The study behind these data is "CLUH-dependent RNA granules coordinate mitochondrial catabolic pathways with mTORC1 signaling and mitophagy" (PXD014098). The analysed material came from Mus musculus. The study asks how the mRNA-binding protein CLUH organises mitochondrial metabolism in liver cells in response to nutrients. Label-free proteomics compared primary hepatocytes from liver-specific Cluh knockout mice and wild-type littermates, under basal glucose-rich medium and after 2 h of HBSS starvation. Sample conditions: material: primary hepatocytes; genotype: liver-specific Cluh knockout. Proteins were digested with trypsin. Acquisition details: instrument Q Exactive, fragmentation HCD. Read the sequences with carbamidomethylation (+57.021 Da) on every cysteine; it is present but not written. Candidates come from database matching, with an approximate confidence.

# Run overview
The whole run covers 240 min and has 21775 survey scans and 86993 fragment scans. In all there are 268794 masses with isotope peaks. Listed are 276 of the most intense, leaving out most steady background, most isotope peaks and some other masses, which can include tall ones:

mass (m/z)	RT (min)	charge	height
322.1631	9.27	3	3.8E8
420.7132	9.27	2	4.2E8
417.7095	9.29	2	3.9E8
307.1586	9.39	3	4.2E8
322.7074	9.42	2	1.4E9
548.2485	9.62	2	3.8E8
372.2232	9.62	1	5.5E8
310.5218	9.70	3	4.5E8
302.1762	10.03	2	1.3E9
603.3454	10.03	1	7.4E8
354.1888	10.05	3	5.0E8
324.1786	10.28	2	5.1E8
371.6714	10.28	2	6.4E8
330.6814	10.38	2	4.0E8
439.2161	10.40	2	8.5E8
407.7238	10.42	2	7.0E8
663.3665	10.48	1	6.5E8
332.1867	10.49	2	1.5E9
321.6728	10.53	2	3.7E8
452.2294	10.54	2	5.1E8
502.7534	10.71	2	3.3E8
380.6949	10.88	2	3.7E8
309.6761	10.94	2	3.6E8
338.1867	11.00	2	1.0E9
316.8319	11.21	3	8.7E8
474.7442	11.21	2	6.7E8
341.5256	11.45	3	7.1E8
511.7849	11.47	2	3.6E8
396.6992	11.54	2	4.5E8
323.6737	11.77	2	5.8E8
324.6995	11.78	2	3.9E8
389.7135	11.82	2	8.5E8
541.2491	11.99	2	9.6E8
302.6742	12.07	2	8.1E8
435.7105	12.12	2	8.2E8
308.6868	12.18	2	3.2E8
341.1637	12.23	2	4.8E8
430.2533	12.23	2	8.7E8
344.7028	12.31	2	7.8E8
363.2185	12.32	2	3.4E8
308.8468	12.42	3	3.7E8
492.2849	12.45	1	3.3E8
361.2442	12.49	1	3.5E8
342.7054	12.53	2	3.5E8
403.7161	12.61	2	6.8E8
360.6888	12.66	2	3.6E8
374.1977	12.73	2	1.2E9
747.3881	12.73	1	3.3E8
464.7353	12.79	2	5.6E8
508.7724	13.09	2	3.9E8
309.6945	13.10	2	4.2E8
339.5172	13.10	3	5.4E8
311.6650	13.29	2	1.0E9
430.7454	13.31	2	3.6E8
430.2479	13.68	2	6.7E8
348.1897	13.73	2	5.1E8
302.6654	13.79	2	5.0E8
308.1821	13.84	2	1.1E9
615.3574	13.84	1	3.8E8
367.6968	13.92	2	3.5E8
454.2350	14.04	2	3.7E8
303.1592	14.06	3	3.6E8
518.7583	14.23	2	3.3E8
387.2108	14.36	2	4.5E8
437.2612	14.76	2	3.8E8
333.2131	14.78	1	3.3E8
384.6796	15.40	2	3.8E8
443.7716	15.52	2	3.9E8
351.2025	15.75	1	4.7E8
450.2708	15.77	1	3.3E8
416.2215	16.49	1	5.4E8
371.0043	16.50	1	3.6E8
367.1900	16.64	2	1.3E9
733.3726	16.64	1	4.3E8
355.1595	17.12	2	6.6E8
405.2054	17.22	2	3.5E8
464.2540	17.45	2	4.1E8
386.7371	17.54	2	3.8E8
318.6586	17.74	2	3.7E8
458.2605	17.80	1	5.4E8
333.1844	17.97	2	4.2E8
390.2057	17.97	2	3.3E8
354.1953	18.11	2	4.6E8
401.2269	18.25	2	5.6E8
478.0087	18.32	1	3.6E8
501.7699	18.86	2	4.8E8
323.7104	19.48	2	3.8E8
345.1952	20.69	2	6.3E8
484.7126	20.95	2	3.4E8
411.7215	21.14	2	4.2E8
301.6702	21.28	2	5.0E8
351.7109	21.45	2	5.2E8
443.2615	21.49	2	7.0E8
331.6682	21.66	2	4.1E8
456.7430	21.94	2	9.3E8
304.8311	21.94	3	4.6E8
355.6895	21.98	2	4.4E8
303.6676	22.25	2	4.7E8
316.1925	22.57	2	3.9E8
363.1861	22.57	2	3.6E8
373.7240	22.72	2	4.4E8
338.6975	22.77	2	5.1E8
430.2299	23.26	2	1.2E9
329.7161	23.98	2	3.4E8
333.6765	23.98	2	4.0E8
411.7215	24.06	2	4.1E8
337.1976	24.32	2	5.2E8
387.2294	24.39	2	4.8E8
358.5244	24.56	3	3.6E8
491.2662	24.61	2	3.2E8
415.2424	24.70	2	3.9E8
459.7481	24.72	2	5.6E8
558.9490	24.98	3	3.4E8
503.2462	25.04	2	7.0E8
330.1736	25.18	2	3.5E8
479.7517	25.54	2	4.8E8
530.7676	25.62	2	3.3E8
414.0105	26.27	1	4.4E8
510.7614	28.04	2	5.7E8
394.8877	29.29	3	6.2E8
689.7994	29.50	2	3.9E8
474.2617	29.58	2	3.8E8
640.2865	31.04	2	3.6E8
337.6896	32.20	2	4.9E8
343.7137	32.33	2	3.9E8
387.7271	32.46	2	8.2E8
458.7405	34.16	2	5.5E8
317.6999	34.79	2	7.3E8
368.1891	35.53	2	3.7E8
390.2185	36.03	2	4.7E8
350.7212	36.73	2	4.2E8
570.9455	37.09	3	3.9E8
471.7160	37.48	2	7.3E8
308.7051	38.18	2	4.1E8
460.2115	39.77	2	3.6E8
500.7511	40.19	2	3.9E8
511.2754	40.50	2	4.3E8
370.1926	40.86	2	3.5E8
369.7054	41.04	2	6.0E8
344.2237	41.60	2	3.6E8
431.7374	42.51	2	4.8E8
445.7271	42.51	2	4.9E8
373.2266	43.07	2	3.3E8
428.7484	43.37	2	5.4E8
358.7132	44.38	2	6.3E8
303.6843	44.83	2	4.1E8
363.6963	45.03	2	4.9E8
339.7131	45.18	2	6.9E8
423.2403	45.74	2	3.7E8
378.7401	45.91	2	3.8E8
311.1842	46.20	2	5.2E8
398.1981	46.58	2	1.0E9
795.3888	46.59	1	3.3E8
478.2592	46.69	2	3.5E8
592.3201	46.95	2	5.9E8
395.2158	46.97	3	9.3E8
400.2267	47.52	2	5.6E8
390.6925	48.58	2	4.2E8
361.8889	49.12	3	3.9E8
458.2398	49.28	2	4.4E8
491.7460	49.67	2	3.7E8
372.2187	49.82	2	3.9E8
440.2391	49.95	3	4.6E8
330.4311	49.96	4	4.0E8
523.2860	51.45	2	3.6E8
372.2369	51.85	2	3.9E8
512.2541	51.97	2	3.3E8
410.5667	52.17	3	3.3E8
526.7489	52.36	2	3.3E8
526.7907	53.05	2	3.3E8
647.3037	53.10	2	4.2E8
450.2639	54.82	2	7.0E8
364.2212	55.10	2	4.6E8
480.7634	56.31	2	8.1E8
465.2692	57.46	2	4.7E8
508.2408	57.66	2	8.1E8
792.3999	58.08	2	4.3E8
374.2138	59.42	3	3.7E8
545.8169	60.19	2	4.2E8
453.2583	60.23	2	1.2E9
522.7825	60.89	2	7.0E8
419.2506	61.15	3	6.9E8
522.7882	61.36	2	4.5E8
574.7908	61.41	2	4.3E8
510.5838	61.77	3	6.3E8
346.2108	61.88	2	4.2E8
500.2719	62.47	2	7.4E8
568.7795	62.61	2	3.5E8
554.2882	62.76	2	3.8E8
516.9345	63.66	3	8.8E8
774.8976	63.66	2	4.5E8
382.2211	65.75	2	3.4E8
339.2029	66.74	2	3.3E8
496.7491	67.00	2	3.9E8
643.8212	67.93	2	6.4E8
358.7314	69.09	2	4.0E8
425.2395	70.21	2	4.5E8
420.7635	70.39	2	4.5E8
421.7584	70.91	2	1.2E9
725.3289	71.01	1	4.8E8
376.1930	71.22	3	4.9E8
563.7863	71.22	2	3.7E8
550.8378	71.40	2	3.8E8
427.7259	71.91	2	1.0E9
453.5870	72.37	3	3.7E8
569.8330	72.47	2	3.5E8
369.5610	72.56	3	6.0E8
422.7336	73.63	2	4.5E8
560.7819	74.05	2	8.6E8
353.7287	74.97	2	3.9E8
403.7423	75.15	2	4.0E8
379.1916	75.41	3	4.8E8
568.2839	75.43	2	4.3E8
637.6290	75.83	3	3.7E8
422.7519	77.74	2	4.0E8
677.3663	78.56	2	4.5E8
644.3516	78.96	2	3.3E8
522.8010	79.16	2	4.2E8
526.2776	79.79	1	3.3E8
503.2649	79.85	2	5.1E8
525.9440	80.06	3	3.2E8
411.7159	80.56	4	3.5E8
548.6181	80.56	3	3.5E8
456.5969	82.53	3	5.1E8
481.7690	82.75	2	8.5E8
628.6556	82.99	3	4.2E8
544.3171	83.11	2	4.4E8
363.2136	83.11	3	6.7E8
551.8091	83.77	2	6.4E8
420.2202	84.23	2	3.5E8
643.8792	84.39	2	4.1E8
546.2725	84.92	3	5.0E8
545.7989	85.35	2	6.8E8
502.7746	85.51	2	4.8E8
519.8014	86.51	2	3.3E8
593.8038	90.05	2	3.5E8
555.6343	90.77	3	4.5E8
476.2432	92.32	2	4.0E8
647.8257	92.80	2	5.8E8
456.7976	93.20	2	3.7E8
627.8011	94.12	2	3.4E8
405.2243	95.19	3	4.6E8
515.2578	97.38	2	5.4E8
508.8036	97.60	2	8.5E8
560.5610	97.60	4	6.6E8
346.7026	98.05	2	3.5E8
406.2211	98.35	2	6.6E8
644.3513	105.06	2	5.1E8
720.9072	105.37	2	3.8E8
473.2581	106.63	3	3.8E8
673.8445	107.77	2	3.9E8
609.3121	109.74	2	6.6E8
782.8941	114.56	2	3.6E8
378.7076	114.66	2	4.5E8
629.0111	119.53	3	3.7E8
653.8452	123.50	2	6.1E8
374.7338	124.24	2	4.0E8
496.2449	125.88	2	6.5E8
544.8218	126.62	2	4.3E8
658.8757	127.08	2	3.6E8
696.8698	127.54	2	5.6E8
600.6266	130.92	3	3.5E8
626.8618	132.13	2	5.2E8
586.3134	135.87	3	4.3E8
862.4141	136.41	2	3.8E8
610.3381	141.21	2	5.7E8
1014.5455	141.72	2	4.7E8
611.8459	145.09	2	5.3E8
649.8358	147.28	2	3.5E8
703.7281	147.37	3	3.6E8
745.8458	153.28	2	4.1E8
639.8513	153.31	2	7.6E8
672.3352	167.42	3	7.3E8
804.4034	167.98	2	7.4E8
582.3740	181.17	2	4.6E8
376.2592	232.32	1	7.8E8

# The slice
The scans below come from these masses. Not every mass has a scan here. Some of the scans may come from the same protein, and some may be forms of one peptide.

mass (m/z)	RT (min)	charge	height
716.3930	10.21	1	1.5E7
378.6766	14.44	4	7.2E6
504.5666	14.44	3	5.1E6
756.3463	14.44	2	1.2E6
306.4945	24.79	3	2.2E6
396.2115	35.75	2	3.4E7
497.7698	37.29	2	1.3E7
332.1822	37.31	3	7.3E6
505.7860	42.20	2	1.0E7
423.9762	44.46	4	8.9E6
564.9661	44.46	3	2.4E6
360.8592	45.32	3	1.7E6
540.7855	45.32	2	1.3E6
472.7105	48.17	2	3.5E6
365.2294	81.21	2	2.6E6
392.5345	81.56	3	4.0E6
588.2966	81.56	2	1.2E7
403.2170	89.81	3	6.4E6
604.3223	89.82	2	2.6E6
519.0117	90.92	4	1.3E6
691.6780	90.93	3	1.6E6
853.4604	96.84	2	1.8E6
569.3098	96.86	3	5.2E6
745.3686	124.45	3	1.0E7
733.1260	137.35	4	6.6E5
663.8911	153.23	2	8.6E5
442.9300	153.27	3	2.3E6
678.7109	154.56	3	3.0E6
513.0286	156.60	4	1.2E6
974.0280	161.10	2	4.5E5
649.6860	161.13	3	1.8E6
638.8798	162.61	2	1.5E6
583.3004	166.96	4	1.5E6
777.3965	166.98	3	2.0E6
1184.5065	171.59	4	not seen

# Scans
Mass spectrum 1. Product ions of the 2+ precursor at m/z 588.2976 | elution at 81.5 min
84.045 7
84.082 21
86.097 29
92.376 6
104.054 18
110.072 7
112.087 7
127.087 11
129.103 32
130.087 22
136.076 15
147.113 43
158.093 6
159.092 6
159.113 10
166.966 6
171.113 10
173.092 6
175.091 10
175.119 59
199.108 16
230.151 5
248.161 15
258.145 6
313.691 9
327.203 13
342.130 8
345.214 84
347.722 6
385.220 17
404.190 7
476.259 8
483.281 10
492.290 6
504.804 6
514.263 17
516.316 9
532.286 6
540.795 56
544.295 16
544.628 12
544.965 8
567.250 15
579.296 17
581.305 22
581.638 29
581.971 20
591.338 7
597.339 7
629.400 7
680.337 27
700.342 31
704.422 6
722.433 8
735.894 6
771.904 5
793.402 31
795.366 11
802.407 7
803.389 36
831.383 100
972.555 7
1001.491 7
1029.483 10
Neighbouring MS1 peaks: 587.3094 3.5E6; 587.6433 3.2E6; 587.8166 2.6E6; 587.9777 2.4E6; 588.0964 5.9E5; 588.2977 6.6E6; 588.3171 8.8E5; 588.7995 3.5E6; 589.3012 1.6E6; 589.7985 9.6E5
What it could be:
1. RLDEWMPTK - firm, 99%
Protein: Large ribosomal subunit protein mL39 (Mrpl39, Q9JKF7)
Labelled peaks: 147.113 y1 | 248.161 y2 | 345.214 y3 | 476.259 y4 | 385.220 b3 | 514.263 b4 | 700.342 b5 | 831.383 b6 | 1029.483 b8 | 129.103 y1-H2O | 130.087 y1-NH3 | 230.151 y2-H2O | 327.203 y3-H2O | 803.389 a6 | 1001.491 a8 | 579.296 p-H2O^2 | 171.113 int PT-CO | 199.108 int PT | 84.045 Imm-E-H2O | 84.082 Imm-K-NH3 | 86.097 Imm-L/I | 104.054 Imm-M | 112.087 Imm-R-NH3 | 159.092 Imm-W
Probably co-isolated: EAIRRLPEDLYNDR/3 at m/z 587.31, with 175.119 y1 | 404.190 y3 | 567.250 y4 | 680.337 y5 | 795.366 y6

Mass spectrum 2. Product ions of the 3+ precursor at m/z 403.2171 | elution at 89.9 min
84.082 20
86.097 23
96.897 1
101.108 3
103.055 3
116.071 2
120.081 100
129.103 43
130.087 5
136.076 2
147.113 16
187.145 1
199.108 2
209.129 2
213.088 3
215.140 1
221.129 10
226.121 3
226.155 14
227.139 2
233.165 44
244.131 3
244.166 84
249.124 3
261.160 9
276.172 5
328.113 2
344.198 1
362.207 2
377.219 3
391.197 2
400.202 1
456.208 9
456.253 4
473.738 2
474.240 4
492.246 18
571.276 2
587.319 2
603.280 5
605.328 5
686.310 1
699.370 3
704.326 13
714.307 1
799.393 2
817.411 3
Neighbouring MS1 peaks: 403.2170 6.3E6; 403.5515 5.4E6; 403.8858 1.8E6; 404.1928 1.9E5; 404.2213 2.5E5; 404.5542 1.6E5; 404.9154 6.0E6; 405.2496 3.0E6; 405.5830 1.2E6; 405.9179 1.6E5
What it could be:
1. FLTFKDPDPK - firm, 99%
Protein: Large ribosomal subunit protein mL39 (Mrpl39, Q9JKF7)
Labelled peaks: 147.113 y1 | 244.166 y2 | 456.253 y4 | 571.276 y5 | 699.370 y6 | 474.240 y8^2 | 261.160 b2 | 362.207 b3 | 129.103 y1-H2O | 130.087 y1-NH3 | 226.155 y2-H2O | 227.139 y2-NH3 | 344.198 b3-H2O | 473.738 b8-H2O^2 | 233.165 a2 | 187.145 int LT-CO | 213.088 int DP | 215.140 int LT | 221.129 int TF-CO | 244.131 int KD | 249.124 int TF | 276.172 int FK | 328.113 int DPD | 377.219 int TFK | 391.197 int FKD | 456.208 int KDPD | 492.246 int TFKD | 84.082 Imm-K-NH3 | 86.097 Imm-L/I | 101.108 Imm-K | 120.081 Imm-F

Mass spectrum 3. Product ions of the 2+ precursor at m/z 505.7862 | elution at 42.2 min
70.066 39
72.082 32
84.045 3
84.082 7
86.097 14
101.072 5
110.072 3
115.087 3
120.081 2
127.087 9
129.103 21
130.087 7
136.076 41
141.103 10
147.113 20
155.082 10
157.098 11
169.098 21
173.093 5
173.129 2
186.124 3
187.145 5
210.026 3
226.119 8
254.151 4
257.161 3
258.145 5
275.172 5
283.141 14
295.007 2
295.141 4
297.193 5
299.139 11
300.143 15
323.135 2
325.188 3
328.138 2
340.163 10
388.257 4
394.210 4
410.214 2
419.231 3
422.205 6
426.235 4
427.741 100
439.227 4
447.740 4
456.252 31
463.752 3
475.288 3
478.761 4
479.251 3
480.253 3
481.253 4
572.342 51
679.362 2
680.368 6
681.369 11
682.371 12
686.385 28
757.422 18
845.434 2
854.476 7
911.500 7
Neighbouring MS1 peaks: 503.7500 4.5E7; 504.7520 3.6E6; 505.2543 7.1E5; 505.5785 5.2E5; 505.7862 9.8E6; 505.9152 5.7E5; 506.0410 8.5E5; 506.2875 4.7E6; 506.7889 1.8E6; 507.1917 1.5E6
What it could be:
1. VGPANPSLQK - firm, 99%
Protein: Carbonic anhydrase 1 (Ca1, P13634)
Labelled peaks: 147.113 y1 | 275.172 y2 | 388.257 y3 | 475.288 y4 | 572.342 y5 | 686.385 y6 | 757.422 y7 | 854.476 y8 | 427.741 y8^2 | 911.500 y9 | 456.252 y9^2 | 157.098 b2 | 254.151 b3 | 325.188 b4 | 439.227 b5 | 130.087 y1-NH3 | 257.161 y2-H2O | 258.145 y2-NH3 | 419.231 y8-NH3^2 | 447.740 y9-NH3^2 | 422.205 b5-NH3 | 129.103 a2 | 297.193 a4 | 127.087 int GP-CO | 141.103 int PA-CO | 155.082 int GP | 169.098 int PA | 226.119 int GPA | 283.141 int PAN | 340.163 int GPAN | 426.235 int PSLQ | 70.066 Imm-P | 72.082 Imm-V | 84.045 Imm-Q-NH3 | 84.082 Imm-K-NH3 | 86.097 Imm-L/I | 101.072 Imm-Q

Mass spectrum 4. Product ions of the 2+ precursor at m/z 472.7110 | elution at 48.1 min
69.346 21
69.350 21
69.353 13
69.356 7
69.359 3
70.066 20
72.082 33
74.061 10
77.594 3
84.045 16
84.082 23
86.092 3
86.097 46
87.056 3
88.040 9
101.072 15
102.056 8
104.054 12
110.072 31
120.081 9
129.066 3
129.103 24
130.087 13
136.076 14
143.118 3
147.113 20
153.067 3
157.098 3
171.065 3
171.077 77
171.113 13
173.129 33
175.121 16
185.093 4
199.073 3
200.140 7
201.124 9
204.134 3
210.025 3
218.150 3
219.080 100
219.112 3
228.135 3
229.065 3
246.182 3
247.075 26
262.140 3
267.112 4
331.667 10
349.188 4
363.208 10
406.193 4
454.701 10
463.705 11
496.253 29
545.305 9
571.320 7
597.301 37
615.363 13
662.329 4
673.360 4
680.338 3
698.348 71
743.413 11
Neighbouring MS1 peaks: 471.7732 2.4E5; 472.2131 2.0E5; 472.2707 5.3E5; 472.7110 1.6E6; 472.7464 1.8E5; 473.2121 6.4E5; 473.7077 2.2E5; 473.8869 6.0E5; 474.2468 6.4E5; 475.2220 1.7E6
What it could be:
1. DMTTFRSS - firm, 98%
Protein: [Pyruvate dehydrogenase (acetyl-transferring)] kinase isozyme 1, mitochondrial (Pdk1, Q8BFP9)
Labelled peaks: 349.188 y3 | 496.253 y4 | 597.301 y5 | 698.348 y6 | 247.075 b2 | 680.338 y6-H2O | 406.193 y7-H2O^2 | 229.065 b2-H2O | 88.040 a1 | 219.080 a2 | 463.705 p-H2O^2 | 74.061 Imm-T | 104.054 Imm-M | 120.081 Imm-F

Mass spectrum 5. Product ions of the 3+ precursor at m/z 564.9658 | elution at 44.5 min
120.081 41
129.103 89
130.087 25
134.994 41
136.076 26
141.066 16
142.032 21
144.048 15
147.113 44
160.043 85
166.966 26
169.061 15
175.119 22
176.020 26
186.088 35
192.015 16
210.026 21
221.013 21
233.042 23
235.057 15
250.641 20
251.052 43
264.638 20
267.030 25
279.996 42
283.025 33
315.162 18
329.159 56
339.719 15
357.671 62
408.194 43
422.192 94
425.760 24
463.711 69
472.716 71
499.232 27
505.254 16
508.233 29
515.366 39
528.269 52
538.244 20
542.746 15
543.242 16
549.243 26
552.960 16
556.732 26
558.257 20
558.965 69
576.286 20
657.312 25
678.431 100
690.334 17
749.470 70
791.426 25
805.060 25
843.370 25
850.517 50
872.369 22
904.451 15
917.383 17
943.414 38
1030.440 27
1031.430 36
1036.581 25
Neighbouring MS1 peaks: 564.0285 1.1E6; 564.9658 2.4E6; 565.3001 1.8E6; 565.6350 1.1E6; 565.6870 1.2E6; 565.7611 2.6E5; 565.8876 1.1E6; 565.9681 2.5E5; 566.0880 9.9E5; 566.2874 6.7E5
What it could be:
1. FRSHEGETAYIRVK - firm, 99%
Protein: Serine/arginine-rich splicing factor 1 (Srsf1, Q6PDM2)
Labelled peaks: 147.113 y1 | 515.366 y4 | 678.431 y5 | 339.719 y5^2 | 749.470 y6 | 850.517 y7 | 425.760 y7^2 | 1036.581 y9 | 528.269 b4 | 264.638 b4^2 | 657.312 b5 | 329.159 b5^2 | 357.671 b6^2 | 843.370 b7 | 422.192 b7^2 | 472.716 b8^2 | 508.233 b9^2 | 129.103 y1-H2O | 130.087 y1-NH3 | 463.711 b8-H2O^2 | 499.232 b9-H2O^2 | 558.965 p-H2O^3 | 120.081 Imm-F | 136.076 Imm-Y

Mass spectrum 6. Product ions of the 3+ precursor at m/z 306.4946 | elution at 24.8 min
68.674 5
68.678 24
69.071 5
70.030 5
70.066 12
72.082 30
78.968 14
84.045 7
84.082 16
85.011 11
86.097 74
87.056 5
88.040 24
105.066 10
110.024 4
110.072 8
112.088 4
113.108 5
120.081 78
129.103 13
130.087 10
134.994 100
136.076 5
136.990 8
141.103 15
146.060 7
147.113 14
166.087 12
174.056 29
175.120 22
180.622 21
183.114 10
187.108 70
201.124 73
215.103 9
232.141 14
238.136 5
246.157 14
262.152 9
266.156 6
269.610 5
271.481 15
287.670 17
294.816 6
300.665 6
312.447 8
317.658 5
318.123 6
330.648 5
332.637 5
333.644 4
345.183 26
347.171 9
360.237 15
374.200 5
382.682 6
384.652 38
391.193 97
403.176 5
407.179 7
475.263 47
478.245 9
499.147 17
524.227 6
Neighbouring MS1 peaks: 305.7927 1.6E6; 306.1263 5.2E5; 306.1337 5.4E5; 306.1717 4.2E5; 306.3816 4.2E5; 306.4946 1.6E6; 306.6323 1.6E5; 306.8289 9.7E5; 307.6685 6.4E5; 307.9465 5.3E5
What it could be:
1. DLDVDGRK - firm, 99%
Protein: Phosphatidylcholine transfer protein (Pctp, Q5SV41)
Labelled peaks: 147.113 y1 | 360.237 y3 | 180.622 y3^2 | 475.263 y4 | 238.136 y4^2 | 287.670 y5^2 | 345.183 y6^2 | 129.103 y1-H2O | 130.087 y1-NH3 | 88.040 a1 | 201.124 a2 | 72.082 Imm-V | 84.082 Imm-K-NH3 | 86.097 Imm-L/I | 112.088 Imm-R-NH3

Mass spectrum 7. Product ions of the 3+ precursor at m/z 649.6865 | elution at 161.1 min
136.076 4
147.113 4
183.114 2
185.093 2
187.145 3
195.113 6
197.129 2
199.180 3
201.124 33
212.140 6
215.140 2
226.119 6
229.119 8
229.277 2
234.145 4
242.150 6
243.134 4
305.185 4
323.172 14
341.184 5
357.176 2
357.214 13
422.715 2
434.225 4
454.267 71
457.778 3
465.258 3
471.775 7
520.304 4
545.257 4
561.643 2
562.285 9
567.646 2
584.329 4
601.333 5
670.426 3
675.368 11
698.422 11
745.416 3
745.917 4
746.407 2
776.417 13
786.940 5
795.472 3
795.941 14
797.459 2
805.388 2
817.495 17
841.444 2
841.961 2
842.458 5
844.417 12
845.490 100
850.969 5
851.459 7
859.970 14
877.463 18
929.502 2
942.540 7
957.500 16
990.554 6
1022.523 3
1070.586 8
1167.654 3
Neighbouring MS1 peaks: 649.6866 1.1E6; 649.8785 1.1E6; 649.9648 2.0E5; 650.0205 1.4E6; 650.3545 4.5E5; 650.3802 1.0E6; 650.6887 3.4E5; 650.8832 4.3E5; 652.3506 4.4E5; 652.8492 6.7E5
What it could be:
1. DLQTTRELLTTLQEASK - firm, 99%
Protein: Tetratricopeptide repeat protein 38 (Ttc38, A3KMP2)
Labelled peaks: 147.113 y1 | 234.145 y2 | 305.185 y3 | 434.225 y4 | 562.285 y5 | 675.368 y6 | 776.417 y7 | 877.463 y8 | 990.554 y9 | 745.416 y13^2 | 795.941 y14^2 | 859.970 y15^2 | 229.119 b2 | 357.176 b3 | 844.417 b7 | 422.715 b7^2 | 957.500 b8 | 1070.586 b9 | 545.257 y5-NH3 | 786.940 y14-H2O^2 | 850.969 y15-H2O^2 | 851.459 y15-NH3^2 | 201.124 a2 | 929.502 a8 | 745.917 y13^2 iso1
Probably co-isolated: ILRDSIFPPQI/2 at m/z 649.88, with 357.214 y3 | 454.267 y4 | 601.333 y5 | 698.422 b6 | 845.490 b7 | 942.540 b8 | 1167.654 b10

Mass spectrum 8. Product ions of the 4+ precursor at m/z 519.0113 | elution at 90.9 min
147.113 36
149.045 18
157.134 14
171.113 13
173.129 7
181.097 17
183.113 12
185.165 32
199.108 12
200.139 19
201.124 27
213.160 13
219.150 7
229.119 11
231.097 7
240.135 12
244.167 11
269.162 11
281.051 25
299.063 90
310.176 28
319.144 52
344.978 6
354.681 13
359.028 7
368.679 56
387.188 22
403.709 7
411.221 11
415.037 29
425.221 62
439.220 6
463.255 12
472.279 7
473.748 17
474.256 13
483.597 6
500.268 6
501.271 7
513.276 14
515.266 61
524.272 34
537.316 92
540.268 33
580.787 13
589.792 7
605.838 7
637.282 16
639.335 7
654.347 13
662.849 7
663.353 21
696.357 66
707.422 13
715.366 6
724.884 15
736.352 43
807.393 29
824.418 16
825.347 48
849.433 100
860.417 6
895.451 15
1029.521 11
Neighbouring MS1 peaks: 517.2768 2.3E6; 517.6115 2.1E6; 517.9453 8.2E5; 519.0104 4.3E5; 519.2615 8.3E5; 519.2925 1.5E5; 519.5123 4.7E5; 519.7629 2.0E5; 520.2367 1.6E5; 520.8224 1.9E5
What it could be:
1. NRHNDVIPTMAQGVTEYK - firm, 99%
Protein: [Pyruvate dehydrogenase (acetyl-transferring)] kinase isozyme 1, mitochondrial (Pdk1, Q8BFP9)
Labelled peaks: 147.113 y1 | 310.176 y2 | 439.220 y3 | 540.268 y4 | 639.335 y5 | 696.357 y6 | 824.418 y7 | 895.451 y8 | 637.282 b5 | 319.144 b5^2 | 736.352 b6 | 368.679 b6^2 | 849.433 b7 | 425.221 b7^2 | 473.748 b8^2 | 524.272 b9^2 | 589.792 b10^2 | 807.393 y7-NH3 | 403.709 y7-H2O^2 | 1029.521 b9-H2O | 515.266 b9-H2O^2 | 580.787 b10-H2O^2 | 171.113 int PT-CO | 173.129 int VT-CO | 181.097 int PT-H2O | 183.113 int VT-H2O | 185.165 int VI-CO | 199.108 int PT | 201.124 int VT | 213.160 int VI | 231.097 int TE | 387.188 int GVTE

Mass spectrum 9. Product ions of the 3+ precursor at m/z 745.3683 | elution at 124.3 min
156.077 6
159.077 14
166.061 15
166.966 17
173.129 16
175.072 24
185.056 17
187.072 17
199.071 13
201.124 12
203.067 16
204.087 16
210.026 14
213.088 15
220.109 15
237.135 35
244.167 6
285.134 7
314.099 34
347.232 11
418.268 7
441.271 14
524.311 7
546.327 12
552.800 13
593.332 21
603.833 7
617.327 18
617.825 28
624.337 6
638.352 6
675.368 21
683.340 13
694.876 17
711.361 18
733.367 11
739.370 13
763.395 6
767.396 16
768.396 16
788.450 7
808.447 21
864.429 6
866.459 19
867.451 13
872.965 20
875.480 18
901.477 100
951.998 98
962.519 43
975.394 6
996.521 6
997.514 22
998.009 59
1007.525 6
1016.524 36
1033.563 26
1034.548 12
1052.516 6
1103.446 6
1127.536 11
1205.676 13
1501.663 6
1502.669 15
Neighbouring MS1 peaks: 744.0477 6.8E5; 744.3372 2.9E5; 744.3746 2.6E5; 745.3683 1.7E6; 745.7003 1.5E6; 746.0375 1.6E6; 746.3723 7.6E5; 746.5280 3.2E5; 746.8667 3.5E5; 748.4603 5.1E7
What it could be: no peptide assigned

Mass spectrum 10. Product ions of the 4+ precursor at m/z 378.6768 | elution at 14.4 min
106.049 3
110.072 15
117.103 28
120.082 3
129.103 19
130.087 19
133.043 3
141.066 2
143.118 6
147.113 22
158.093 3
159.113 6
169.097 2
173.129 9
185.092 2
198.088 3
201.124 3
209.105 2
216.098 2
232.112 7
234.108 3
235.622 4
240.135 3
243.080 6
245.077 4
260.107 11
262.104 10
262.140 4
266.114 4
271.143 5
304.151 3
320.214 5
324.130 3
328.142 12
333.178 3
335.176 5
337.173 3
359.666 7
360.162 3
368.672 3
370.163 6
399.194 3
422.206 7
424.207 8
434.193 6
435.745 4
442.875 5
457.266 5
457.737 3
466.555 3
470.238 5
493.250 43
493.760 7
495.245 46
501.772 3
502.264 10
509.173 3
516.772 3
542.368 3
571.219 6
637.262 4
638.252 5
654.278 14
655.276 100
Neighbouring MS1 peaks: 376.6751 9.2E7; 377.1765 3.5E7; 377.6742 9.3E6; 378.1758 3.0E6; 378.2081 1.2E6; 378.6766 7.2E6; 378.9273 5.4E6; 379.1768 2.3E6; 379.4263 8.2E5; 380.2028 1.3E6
What it could be:
1. NAMRATMEHHADK - firm, 99%
Protein: [Pyruvate dehydrogenase (acetyl-transferring)] kinase isozyme 1, mitochondrial (Pdk1, Q8BFP9)
Labelled peaks: 147.113 y1 | 262.140 y2 | 333.178 y3 | 470.238 y4 | 235.622 y4^2 | 304.151 y5^2 | 368.672 y6^2 | 434.193 y7^2 | 399.194 y10^3 | 442.875 y11^3 | 466.555 y12^3 | 129.103 y1-H2O | 130.087 y1-NH3 | 359.666 y6-H2O^2 | 360.162 y6-NH3^2 | 158.093 a2 | 110.072 Imm-H

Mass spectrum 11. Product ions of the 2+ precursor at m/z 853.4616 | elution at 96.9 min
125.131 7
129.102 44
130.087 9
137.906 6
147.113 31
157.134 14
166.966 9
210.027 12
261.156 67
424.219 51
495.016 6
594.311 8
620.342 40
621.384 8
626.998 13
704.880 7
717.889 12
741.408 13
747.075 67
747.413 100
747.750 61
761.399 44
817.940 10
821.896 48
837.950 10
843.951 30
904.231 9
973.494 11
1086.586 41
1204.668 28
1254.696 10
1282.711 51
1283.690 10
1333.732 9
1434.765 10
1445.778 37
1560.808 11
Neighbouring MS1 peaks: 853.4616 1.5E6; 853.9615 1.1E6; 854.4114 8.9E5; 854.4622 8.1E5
What it could be:
1. ALSTESVERLPVYNK - firm, 99%
Protein: [Pyruvate dehydrogenase (acetyl-transferring)] kinase isozyme 1, mitochondrial (Pdk1, Q8BFP9)
Labelled peaks: 147.113 y1 | 261.156 y2 | 424.219 y3 | 620.342 y5 | 1204.668 y10 | 1333.732 y11 | 1434.765 y12 | 717.889 y12^2 | 761.399 y13^2 | 817.940 y14^2 | 973.494 b9 | 1086.586 b10 | 1282.711 b12 | 1445.778 b13 | 129.102 y1-H2O | 130.087 y1-NH3 | 157.134 a2

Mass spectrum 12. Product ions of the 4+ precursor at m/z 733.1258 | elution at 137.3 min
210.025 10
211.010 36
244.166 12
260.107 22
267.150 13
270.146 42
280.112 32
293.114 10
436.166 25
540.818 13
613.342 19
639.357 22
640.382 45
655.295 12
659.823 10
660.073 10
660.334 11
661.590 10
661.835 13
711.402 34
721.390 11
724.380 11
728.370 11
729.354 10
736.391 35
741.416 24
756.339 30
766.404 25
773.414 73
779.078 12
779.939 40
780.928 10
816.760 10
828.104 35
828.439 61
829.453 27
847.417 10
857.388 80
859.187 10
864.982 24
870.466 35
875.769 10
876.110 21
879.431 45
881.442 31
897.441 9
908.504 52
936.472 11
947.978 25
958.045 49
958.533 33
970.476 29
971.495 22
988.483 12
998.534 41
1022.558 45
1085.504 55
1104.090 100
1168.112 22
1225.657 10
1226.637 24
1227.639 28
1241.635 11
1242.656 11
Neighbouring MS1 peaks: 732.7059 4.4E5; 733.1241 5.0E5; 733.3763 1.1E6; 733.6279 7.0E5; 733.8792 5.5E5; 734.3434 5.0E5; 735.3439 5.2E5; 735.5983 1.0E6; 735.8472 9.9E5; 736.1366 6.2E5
What it could be:
1. TSVCFQYEVSAVHNLNPSQPNLIRR - firm, 99%
Protein: Large ribosomal subunit protein mL39 (Mrpl39, Q9JKF7)
Labelled peaks: 540.818 y9^2 | 711.402 y12^2 | 779.939 y13^2 | 829.453 y14^2 | 864.982 y15^2 | 908.504 y16^2 | 958.045 y17^2 | 1022.558 y18^2 | 1104.090 y19^2 | 736.391 y19^3 | 1168.112 y20^2 | 779.078 y20^3 | 1241.635 y21^2 | 828.104 y21^3 | 881.442 y22^3 | 270.146 b3-H2O | 436.166 int CFQ | 828.439 y21^3 iso1

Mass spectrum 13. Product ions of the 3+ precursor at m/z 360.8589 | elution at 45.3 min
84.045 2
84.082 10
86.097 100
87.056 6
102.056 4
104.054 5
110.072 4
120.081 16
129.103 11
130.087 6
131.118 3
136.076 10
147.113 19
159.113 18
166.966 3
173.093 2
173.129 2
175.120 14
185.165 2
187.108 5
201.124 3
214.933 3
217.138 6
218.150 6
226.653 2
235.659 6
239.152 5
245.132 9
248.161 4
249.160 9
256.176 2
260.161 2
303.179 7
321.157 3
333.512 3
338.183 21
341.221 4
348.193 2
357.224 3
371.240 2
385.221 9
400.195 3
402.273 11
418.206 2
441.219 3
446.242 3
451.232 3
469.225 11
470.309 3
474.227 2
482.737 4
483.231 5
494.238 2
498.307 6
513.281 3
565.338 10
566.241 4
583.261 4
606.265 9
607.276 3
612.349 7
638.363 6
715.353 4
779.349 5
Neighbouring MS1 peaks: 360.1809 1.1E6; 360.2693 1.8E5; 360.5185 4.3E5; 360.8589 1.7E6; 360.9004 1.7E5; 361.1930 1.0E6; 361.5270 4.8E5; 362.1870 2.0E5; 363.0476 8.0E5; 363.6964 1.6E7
What it could be:
1. VRELNMYR - firm, 99%
Protein: Aldehyde oxidase 3 (Aox3, G3X982)
Labelled peaks: 175.120 y1 | 338.183 y2 | 469.225 y3 | 583.261 y4 | 256.176 b2 | 385.221 b3 | 498.307 b4 | 612.349 b5 | 321.157 y2-NH3 | 566.241 y4-NH3 | 482.737 y7-NH3^2 | 239.152 b2-NH3 | 357.224 a3 | 470.309 a4 | 513.281 int RELN | 84.045 Imm-E-H2O | 86.097 Imm-L/I | 87.056 Imm-N | 102.056 Imm-E | 104.054 Imm-M | 136.076 Imm-Y

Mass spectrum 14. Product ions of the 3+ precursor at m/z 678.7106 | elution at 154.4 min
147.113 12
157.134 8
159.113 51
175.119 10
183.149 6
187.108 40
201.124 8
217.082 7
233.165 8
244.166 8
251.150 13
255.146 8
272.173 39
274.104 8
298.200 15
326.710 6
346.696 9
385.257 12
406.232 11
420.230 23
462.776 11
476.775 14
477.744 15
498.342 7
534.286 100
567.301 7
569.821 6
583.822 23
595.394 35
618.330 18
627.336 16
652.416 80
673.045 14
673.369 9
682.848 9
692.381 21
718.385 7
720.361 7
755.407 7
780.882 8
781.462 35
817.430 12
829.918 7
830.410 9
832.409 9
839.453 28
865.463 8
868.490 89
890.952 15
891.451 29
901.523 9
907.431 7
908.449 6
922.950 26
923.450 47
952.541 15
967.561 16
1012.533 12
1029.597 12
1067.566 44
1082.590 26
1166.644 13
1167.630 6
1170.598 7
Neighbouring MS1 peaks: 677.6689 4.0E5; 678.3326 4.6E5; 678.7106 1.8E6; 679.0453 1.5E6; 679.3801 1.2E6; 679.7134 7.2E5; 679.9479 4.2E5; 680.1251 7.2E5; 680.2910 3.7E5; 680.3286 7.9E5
What it could be:
1. LHRIGDFIDVSEGPLIPR - firm, 99%
Protein: Large ribosomal subunit protein mL39 (Mrpl39, Q9JKF7)
Labelled peaks: 175.119 y1 | 272.173 y2 | 385.257 y3 | 498.342 y4 | 595.394 y5 | 298.200 y5^2 | 652.416 y6 | 326.710 y6^2 | 781.462 y7 | 868.490 y8 | 967.561 y9 | 1082.590 y10 | 251.150 b2 | 692.381 b6 | 346.696 b6^2 | 839.453 b7 | 420.230 b7^2 | 952.541 b8 | 476.775 b8^2 | 1067.566 b9 | 534.286 b9^2 | 1166.644 b10 | 583.822 b10^2 | 627.336 b11^2 | 720.361 b13^2 | 255.146 y2-NH3 | 618.330 b11-H2O^2 | 682.848 b12-H2O^2 | 159.113 int VS-CO | 187.108 int VS | 217.082 int SE | 274.104 int SEG

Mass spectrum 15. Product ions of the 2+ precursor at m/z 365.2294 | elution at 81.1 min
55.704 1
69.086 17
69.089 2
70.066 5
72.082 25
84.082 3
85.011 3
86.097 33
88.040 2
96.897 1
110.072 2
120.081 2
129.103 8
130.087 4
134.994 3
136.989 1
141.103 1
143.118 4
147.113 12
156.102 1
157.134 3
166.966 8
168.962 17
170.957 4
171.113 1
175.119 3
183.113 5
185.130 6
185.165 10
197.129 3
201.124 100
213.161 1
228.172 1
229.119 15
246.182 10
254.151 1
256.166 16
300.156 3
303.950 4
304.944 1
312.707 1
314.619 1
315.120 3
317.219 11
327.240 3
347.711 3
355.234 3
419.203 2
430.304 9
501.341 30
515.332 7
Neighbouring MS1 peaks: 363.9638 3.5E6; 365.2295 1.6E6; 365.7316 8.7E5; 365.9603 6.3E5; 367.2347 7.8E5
What it could be:
1. DLALAVK - firm, 98%
Protein: Tetratricopeptide repeat protein 38 (Ttc38, A3KMP2)
Labelled peaks: 147.113 y1 | 246.182 y2 | 317.219 y3 | 430.304 y4 | 501.341 y5 | 229.119 b2 | 300.156 b3 | 129.103 y1-H2O | 130.087 y1-NH3 | 228.172 y2-H2O | 88.040 a1 | 201.124 a2 | 143.118 int AV-CO | 157.134 int LA-CO | 171.113 int AV | 185.130 int LA | 256.166 int ALA | 355.234 int ALAV | 72.082 Imm-V | 84.082 Imm-K-NH3 | 86.097 Imm-L/I

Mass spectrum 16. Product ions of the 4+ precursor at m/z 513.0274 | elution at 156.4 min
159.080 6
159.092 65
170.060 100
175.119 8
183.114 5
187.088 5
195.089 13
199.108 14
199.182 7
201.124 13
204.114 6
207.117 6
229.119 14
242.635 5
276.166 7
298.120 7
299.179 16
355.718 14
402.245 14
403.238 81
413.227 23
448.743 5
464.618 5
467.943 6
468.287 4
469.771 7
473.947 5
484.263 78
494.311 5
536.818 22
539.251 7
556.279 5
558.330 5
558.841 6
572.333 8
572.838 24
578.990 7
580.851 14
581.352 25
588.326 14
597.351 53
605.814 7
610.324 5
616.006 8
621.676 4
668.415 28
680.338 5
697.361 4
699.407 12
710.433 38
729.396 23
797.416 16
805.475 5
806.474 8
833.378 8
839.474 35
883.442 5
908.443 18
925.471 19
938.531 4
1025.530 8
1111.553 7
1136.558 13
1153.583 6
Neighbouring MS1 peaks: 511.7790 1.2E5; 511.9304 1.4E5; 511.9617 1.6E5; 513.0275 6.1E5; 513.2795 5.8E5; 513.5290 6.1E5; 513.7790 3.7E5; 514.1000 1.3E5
What it could be: no reliable match

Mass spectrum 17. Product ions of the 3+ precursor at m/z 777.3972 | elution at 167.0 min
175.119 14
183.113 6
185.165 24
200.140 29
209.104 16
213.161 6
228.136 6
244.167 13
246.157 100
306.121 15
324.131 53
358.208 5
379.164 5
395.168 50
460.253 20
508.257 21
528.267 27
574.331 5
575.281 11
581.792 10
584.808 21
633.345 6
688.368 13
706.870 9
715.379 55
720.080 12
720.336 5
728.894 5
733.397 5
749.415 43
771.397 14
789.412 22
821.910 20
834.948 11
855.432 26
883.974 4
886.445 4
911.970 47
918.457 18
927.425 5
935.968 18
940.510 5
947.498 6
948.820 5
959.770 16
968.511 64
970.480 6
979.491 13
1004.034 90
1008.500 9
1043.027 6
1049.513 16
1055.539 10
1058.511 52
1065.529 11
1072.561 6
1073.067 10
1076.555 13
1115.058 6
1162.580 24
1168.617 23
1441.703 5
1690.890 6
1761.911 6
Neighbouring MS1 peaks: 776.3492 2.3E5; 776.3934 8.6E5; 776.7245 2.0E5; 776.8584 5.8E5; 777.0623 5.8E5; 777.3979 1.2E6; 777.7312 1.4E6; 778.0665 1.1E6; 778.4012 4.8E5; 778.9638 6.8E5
What it could be:
1. DAHALIYRDLPFETLDVDAR - firm, 99%
Protein: Large ribosomal subunit protein mL39 (Mrpl39, Q9JKF7)
Labelled peaks: 175.119 y1 | 246.157 y2 | 460.253 y4 | 575.281 y5 | 688.368 y6 | 789.412 y7 | 918.457 y8 | 1065.529 y9 | 1162.580 y10 | 581.792 y10^2 | 855.432 y14^2 | 911.970 y15^2 | 968.511 y16^2 | 1004.034 y17^2 | 1072.561 y18^2 | 715.379 y18^3 | 324.131 b3 | 395.168 b4 | 508.257 b5 | 940.510 b8 | 1055.539 b9 | 528.267 b9^2 | 1168.617 b10 | 584.808 b10^2 | 633.345 b11^2 | 706.870 b12^2 | 771.397 b13^2 | 821.910 b14^2 | 935.968 b16^2 | 1043.027 b18^2 | 306.121 b3-H2O | 209.104 int AH | 1073.067 y18^2 iso1

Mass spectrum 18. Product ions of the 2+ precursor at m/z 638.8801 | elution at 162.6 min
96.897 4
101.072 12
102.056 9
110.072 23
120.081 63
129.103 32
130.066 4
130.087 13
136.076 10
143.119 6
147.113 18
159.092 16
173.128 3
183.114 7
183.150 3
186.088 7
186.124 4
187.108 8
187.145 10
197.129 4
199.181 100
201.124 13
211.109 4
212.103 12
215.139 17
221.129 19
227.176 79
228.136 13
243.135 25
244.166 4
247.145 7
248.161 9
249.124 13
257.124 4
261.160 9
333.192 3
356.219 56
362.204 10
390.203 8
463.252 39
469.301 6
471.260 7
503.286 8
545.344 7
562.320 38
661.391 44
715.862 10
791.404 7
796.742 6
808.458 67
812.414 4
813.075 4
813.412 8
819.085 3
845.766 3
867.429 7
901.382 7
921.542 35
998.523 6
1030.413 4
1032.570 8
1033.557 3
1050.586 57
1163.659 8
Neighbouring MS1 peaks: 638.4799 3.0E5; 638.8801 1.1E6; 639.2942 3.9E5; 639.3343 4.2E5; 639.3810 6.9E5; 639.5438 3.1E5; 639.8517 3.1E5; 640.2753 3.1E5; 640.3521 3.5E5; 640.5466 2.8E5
What it could be:
1. ILELFVVTNTK - firm, 99%
Protein: Aldehyde oxidase 3 (Aox3, G3X982)
Labelled peaks: 147.113 y1 | 248.161 y2 | 362.204 y3 | 463.252 y4 | 562.320 y5 | 661.391 y6 | 808.458 y7 | 921.542 y8 | 1050.586 y9 | 227.176 b2 | 356.219 b3 | 469.301 b4 | 129.103 y1-H2O | 130.087 y1-NH3 | 1032.570 y9-H2O | 1033.557 y9-NH3 | 199.181 a2 | 173.128 int VT-CO | 183.114 int VT-H2O | 201.124 int VT | 215.139 int LE-CO | 243.135 int LE | 247.145 int FV | 261.160 int LF | 390.203 int ELF | 503.286 int LELF | 102.056 Imm-E | 120.081 Imm-F

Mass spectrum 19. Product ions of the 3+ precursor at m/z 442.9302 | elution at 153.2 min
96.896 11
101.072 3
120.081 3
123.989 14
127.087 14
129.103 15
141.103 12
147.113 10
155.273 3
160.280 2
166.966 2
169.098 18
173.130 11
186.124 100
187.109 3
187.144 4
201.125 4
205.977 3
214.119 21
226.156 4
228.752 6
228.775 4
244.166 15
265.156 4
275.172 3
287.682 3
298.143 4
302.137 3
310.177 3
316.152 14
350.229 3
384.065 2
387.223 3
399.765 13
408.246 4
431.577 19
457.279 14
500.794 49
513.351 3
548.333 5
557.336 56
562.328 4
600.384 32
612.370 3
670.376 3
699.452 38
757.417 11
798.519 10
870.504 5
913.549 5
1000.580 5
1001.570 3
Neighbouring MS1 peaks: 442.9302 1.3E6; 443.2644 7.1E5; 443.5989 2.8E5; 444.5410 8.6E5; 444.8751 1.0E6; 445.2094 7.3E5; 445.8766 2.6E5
What it could be:
1. NVLSDVVSRLPK - firm, 99%
Protein: Aldehyde oxidase 3 (Aox3, G3X982)
Labelled peaks: 147.113 y1 | 244.166 y2 | 513.351 y4 | 600.384 y5 | 699.452 y6 | 350.229 y6^2 | 798.519 y7 | 399.765 y7^2 | 913.549 y8 | 457.279 y8^2 | 1000.580 y9 | 500.794 y9^2 | 557.336 y10^2 | 214.119 b2 | 129.103 y1-H2O | 226.156 y2-H2O | 548.333 y10-H2O^2 | 310.177 b3-NH3 | 186.124 a2 | 169.098 int VS-H2O | 173.130 int LS-CO | 187.109 int VS | 201.125 int LS | 298.143 int LSD-H2O | 302.137 int SDV | 316.152 int LSD

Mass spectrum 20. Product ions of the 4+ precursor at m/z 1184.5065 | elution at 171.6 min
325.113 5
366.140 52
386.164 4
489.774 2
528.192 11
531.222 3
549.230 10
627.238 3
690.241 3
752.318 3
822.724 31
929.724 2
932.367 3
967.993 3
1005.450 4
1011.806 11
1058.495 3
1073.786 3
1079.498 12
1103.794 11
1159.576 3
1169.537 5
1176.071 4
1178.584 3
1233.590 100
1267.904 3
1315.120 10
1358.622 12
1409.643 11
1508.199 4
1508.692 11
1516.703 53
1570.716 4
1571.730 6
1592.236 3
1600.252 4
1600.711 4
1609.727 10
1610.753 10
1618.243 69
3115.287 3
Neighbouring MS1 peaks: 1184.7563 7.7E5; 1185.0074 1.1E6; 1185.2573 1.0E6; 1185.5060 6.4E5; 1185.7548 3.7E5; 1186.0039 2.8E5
What it could be: unknown

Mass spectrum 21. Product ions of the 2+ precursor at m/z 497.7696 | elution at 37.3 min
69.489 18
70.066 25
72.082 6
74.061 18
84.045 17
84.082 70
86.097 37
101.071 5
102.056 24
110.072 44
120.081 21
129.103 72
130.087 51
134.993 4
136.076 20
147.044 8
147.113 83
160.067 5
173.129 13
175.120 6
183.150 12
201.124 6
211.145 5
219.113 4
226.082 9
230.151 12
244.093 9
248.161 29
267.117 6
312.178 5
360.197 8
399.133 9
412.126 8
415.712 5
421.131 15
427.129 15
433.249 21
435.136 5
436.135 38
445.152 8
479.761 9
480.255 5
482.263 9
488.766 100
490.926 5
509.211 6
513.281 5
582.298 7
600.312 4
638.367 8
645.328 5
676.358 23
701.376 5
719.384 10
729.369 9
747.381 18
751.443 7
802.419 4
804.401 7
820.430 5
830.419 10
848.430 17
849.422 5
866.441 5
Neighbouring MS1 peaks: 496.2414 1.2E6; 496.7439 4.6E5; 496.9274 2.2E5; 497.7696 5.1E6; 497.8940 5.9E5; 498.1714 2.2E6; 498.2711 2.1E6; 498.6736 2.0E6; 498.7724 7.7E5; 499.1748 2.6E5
What it could be:
1. ENLRSFTK - firm, 99%
Protein: Large ribosomal subunit protein mL39 (Mrpl39, Q9JKF7)
Labelled peaks: 147.113 y1 | 248.161 y2 | 482.263 y4 | 638.367 y5 | 751.443 y6 | 433.249 y7^2 | 244.093 b2 | 513.281 b4 | 600.312 b5 | 747.381 b6 | 848.430 b7 | 129.103 y1-H2O | 130.087 y1-NH3 | 230.151 y2-H2O | 226.082 b2-H2O | 582.298 b5-H2O | 729.369 b6-H2O | 830.419 b7-H2O | 415.712 b7-H2O^2 | 102.056 a1 | 719.384 a6 | 820.430 a7 | 488.766 p-H2O^2 | 74.061 Imm-T | 84.045 Imm-E-H2O | 84.082 Imm-K-NH3 | 86.097 Imm-L/I | 120.081 Imm-F

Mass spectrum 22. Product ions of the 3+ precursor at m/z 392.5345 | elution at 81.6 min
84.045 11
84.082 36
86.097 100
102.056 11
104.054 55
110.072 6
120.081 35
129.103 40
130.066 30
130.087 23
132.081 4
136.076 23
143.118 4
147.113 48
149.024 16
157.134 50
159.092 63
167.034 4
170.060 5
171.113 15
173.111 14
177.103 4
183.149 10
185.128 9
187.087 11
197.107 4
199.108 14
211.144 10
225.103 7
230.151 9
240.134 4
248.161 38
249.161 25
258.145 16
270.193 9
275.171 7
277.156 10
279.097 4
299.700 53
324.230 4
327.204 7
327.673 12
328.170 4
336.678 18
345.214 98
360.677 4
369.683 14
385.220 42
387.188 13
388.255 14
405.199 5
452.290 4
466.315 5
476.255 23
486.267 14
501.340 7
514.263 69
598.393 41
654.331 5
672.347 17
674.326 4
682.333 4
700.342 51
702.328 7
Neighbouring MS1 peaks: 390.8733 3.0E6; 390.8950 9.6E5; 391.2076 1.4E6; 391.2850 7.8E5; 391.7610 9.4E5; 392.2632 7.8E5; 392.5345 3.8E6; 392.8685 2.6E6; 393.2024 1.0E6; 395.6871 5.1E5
The same neutral mass as scan 1, at another charge and at about the same time. Recurring here: that scan's b3, b4, b5, y1, y2, y3 and y4.
What it could be:
1. RLDEWMPTK - firm, 99%
Protein: Large ribosomal subunit protein mL39 (Mrpl39, Q9JKF7)
Labelled peaks: 147.113 y1 | 248.161 y2 | 345.214 y3 | 173.111 y3^2 | 476.255 y4 | 270.193 b2 | 385.220 b3 | 514.263 b4 | 700.342 b5 | 129.103 y1-H2O | 130.087 y1-NH3 | 230.151 y2-H2O | 327.204 y3-H2O | 387.188 y6-H2O^2 | 682.333 b5-H2O | 486.267 a4 | 672.347 a5 | 171.113 int PT-CO | 199.108 int PT | 84.045 Imm-E-H2O | 84.082 Imm-K-NH3 | 86.097 Imm-L/I | 102.056 Imm-E | 104.054 Imm-M | 159.092 Imm-W

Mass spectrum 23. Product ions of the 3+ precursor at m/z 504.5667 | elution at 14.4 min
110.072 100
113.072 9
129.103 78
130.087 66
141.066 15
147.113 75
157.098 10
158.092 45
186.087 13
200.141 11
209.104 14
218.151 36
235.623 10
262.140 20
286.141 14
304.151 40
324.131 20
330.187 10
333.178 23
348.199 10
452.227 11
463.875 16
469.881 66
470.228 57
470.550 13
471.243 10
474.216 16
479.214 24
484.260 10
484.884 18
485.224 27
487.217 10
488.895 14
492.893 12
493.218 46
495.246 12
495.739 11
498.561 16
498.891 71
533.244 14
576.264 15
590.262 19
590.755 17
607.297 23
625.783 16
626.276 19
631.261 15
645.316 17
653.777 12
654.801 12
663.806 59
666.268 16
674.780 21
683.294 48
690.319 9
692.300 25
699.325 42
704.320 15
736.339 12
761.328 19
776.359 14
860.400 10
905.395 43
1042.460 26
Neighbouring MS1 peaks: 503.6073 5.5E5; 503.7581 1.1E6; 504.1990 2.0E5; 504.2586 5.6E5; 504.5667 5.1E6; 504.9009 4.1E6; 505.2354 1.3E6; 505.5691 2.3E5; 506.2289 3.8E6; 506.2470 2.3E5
Same neutral mass as scan 10, at another charge and at about the same time. Recurring here: scan 10's y1, y2, y3, y4^2 and y5^2.
What it could be:
1. NAMRATMEHHADK - firm, 99%
Protein: [Pyruvate dehydrogenase (acetyl-transferring)] kinase isozyme 1, mitochondrial (Pdk1, Q8BFP9)
Labelled peaks: 147.113 y1 | 262.140 y2 | 333.178 y3 | 235.623 y4^2 | 607.297 y5 | 304.151 y5^2 | 736.339 y6 | 663.806 y11^2 | 699.325 y12^2 | 186.087 b2 | 645.316 b6 | 776.359 b7 | 905.395 b8 | 1042.460 b9 | 590.262 b10^2 | 625.783 b11^2 | 683.294 b12^2 | 129.103 y1-H2O | 130.087 y1-NH3 | 452.227 y4-H2O | 654.801 y11-H2O^2 | 690.319 y12-H2O^2 | 674.780 b12-NH3^2 | 158.092 a2 | 498.561 p-H2O^3 | 498.891 p-NH3^3 | 209.104 int HA | 324.131 int HAD | 110.072 Imm-H

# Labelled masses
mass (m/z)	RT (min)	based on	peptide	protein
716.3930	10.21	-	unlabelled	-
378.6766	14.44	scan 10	NAMRATMEHHADK	Pdk1
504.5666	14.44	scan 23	NAMRATMEHHADK	Pdk1
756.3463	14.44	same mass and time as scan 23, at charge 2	NAMRATMEHHADK	Pdk1
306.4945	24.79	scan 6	DLDVDGRK	Pctp
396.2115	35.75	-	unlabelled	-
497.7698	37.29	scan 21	ENLRSFTK	Mrpl39
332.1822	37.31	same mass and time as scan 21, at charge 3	ENLRSFTK	Mrpl39
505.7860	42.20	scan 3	VGPANPSLQK	Ca1
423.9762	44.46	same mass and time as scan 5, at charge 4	FRSHEGETAYIRVK	Srsf1
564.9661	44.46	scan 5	FRSHEGETAYIRVK	Srsf1
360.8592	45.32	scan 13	VRELNMYR	Aox3
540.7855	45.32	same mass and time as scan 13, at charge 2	VRELNMYR	Aox3
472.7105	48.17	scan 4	DMTTFRSS	Pdk1
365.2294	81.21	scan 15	DLALAVK	Ttc38
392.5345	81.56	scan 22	RLDEWMPTK	Mrpl39
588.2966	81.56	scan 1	RLDEWMPTK	Mrpl39
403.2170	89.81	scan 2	FLTFKDPDPK	Mrpl39
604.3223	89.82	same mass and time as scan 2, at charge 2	FLTFKDPDPK	Mrpl39
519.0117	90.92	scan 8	NRHNDVIPTMAQGVTEYK	Pdk1
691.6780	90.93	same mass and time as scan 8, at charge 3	NRHNDVIPTMAQGVTEYK	Pdk1
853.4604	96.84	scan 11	ALSTESVERLPVYNK	Pdk1
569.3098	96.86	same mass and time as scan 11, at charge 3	ALSTESVERLPVYNK	Pdk1
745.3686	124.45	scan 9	unlabelled	-
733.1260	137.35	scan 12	TSVCFQYEVSAVHNLNPSQPNLIRR	Mrpl39
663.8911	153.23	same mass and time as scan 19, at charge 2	NVLSDVVSRLPK	Aox3
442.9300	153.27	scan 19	NVLSDVVSRLPK	Aox3
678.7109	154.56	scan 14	LHRIGDFIDVSEGPLIPR	Mrpl39
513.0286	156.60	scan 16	unlabelled	-
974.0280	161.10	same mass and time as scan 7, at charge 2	DLQTTRELLTTLQEASK	Ttc38
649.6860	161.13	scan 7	DLQTTRELLTTLQEASK	Ttc38
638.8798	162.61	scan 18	ILELFVVTNTK	Aox3
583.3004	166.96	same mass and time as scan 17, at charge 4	DAHALIYRDLPFETLDVDAR	Mrpl39
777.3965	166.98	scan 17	DAHALIYRDLPFETLDVDAR	Mrpl39
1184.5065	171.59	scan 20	unlabelled	-

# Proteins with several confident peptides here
- Scans 1, 2, 12, 14, 17, 21 and 22: 6 peptides of Large ribosomal subunit protein mL39 (Mrpl39, Q9JKF7). These scans cover residues 124-133, 185-221 and 251-293 of its 336 residues.
- Scans 4, 8, 10, 11 and 23: 4 peptides of [Pyruvate dehydrogenase (acetyl-transferring)] kinase isozyme 1, mitochondrial (Pdk1, Q8BFP9). These scans cover residues 147-164, 281-293, 389-403 and 427-434 of its 434 residues.
- Scans 7 and 15: 2 peptides of Tetratricopeptide repeat protein 38 (Ttc38, A3KMP2). These scans cover residues 84-90 and 341-357 of its 465 residues.
- Scans 13, 18 and 19: 3 peptides of Aldehyde oxidase 3 (Aox3, G3X982). These scans cover residues 291-301, 317-328 and 946-953 of its 1335 residues.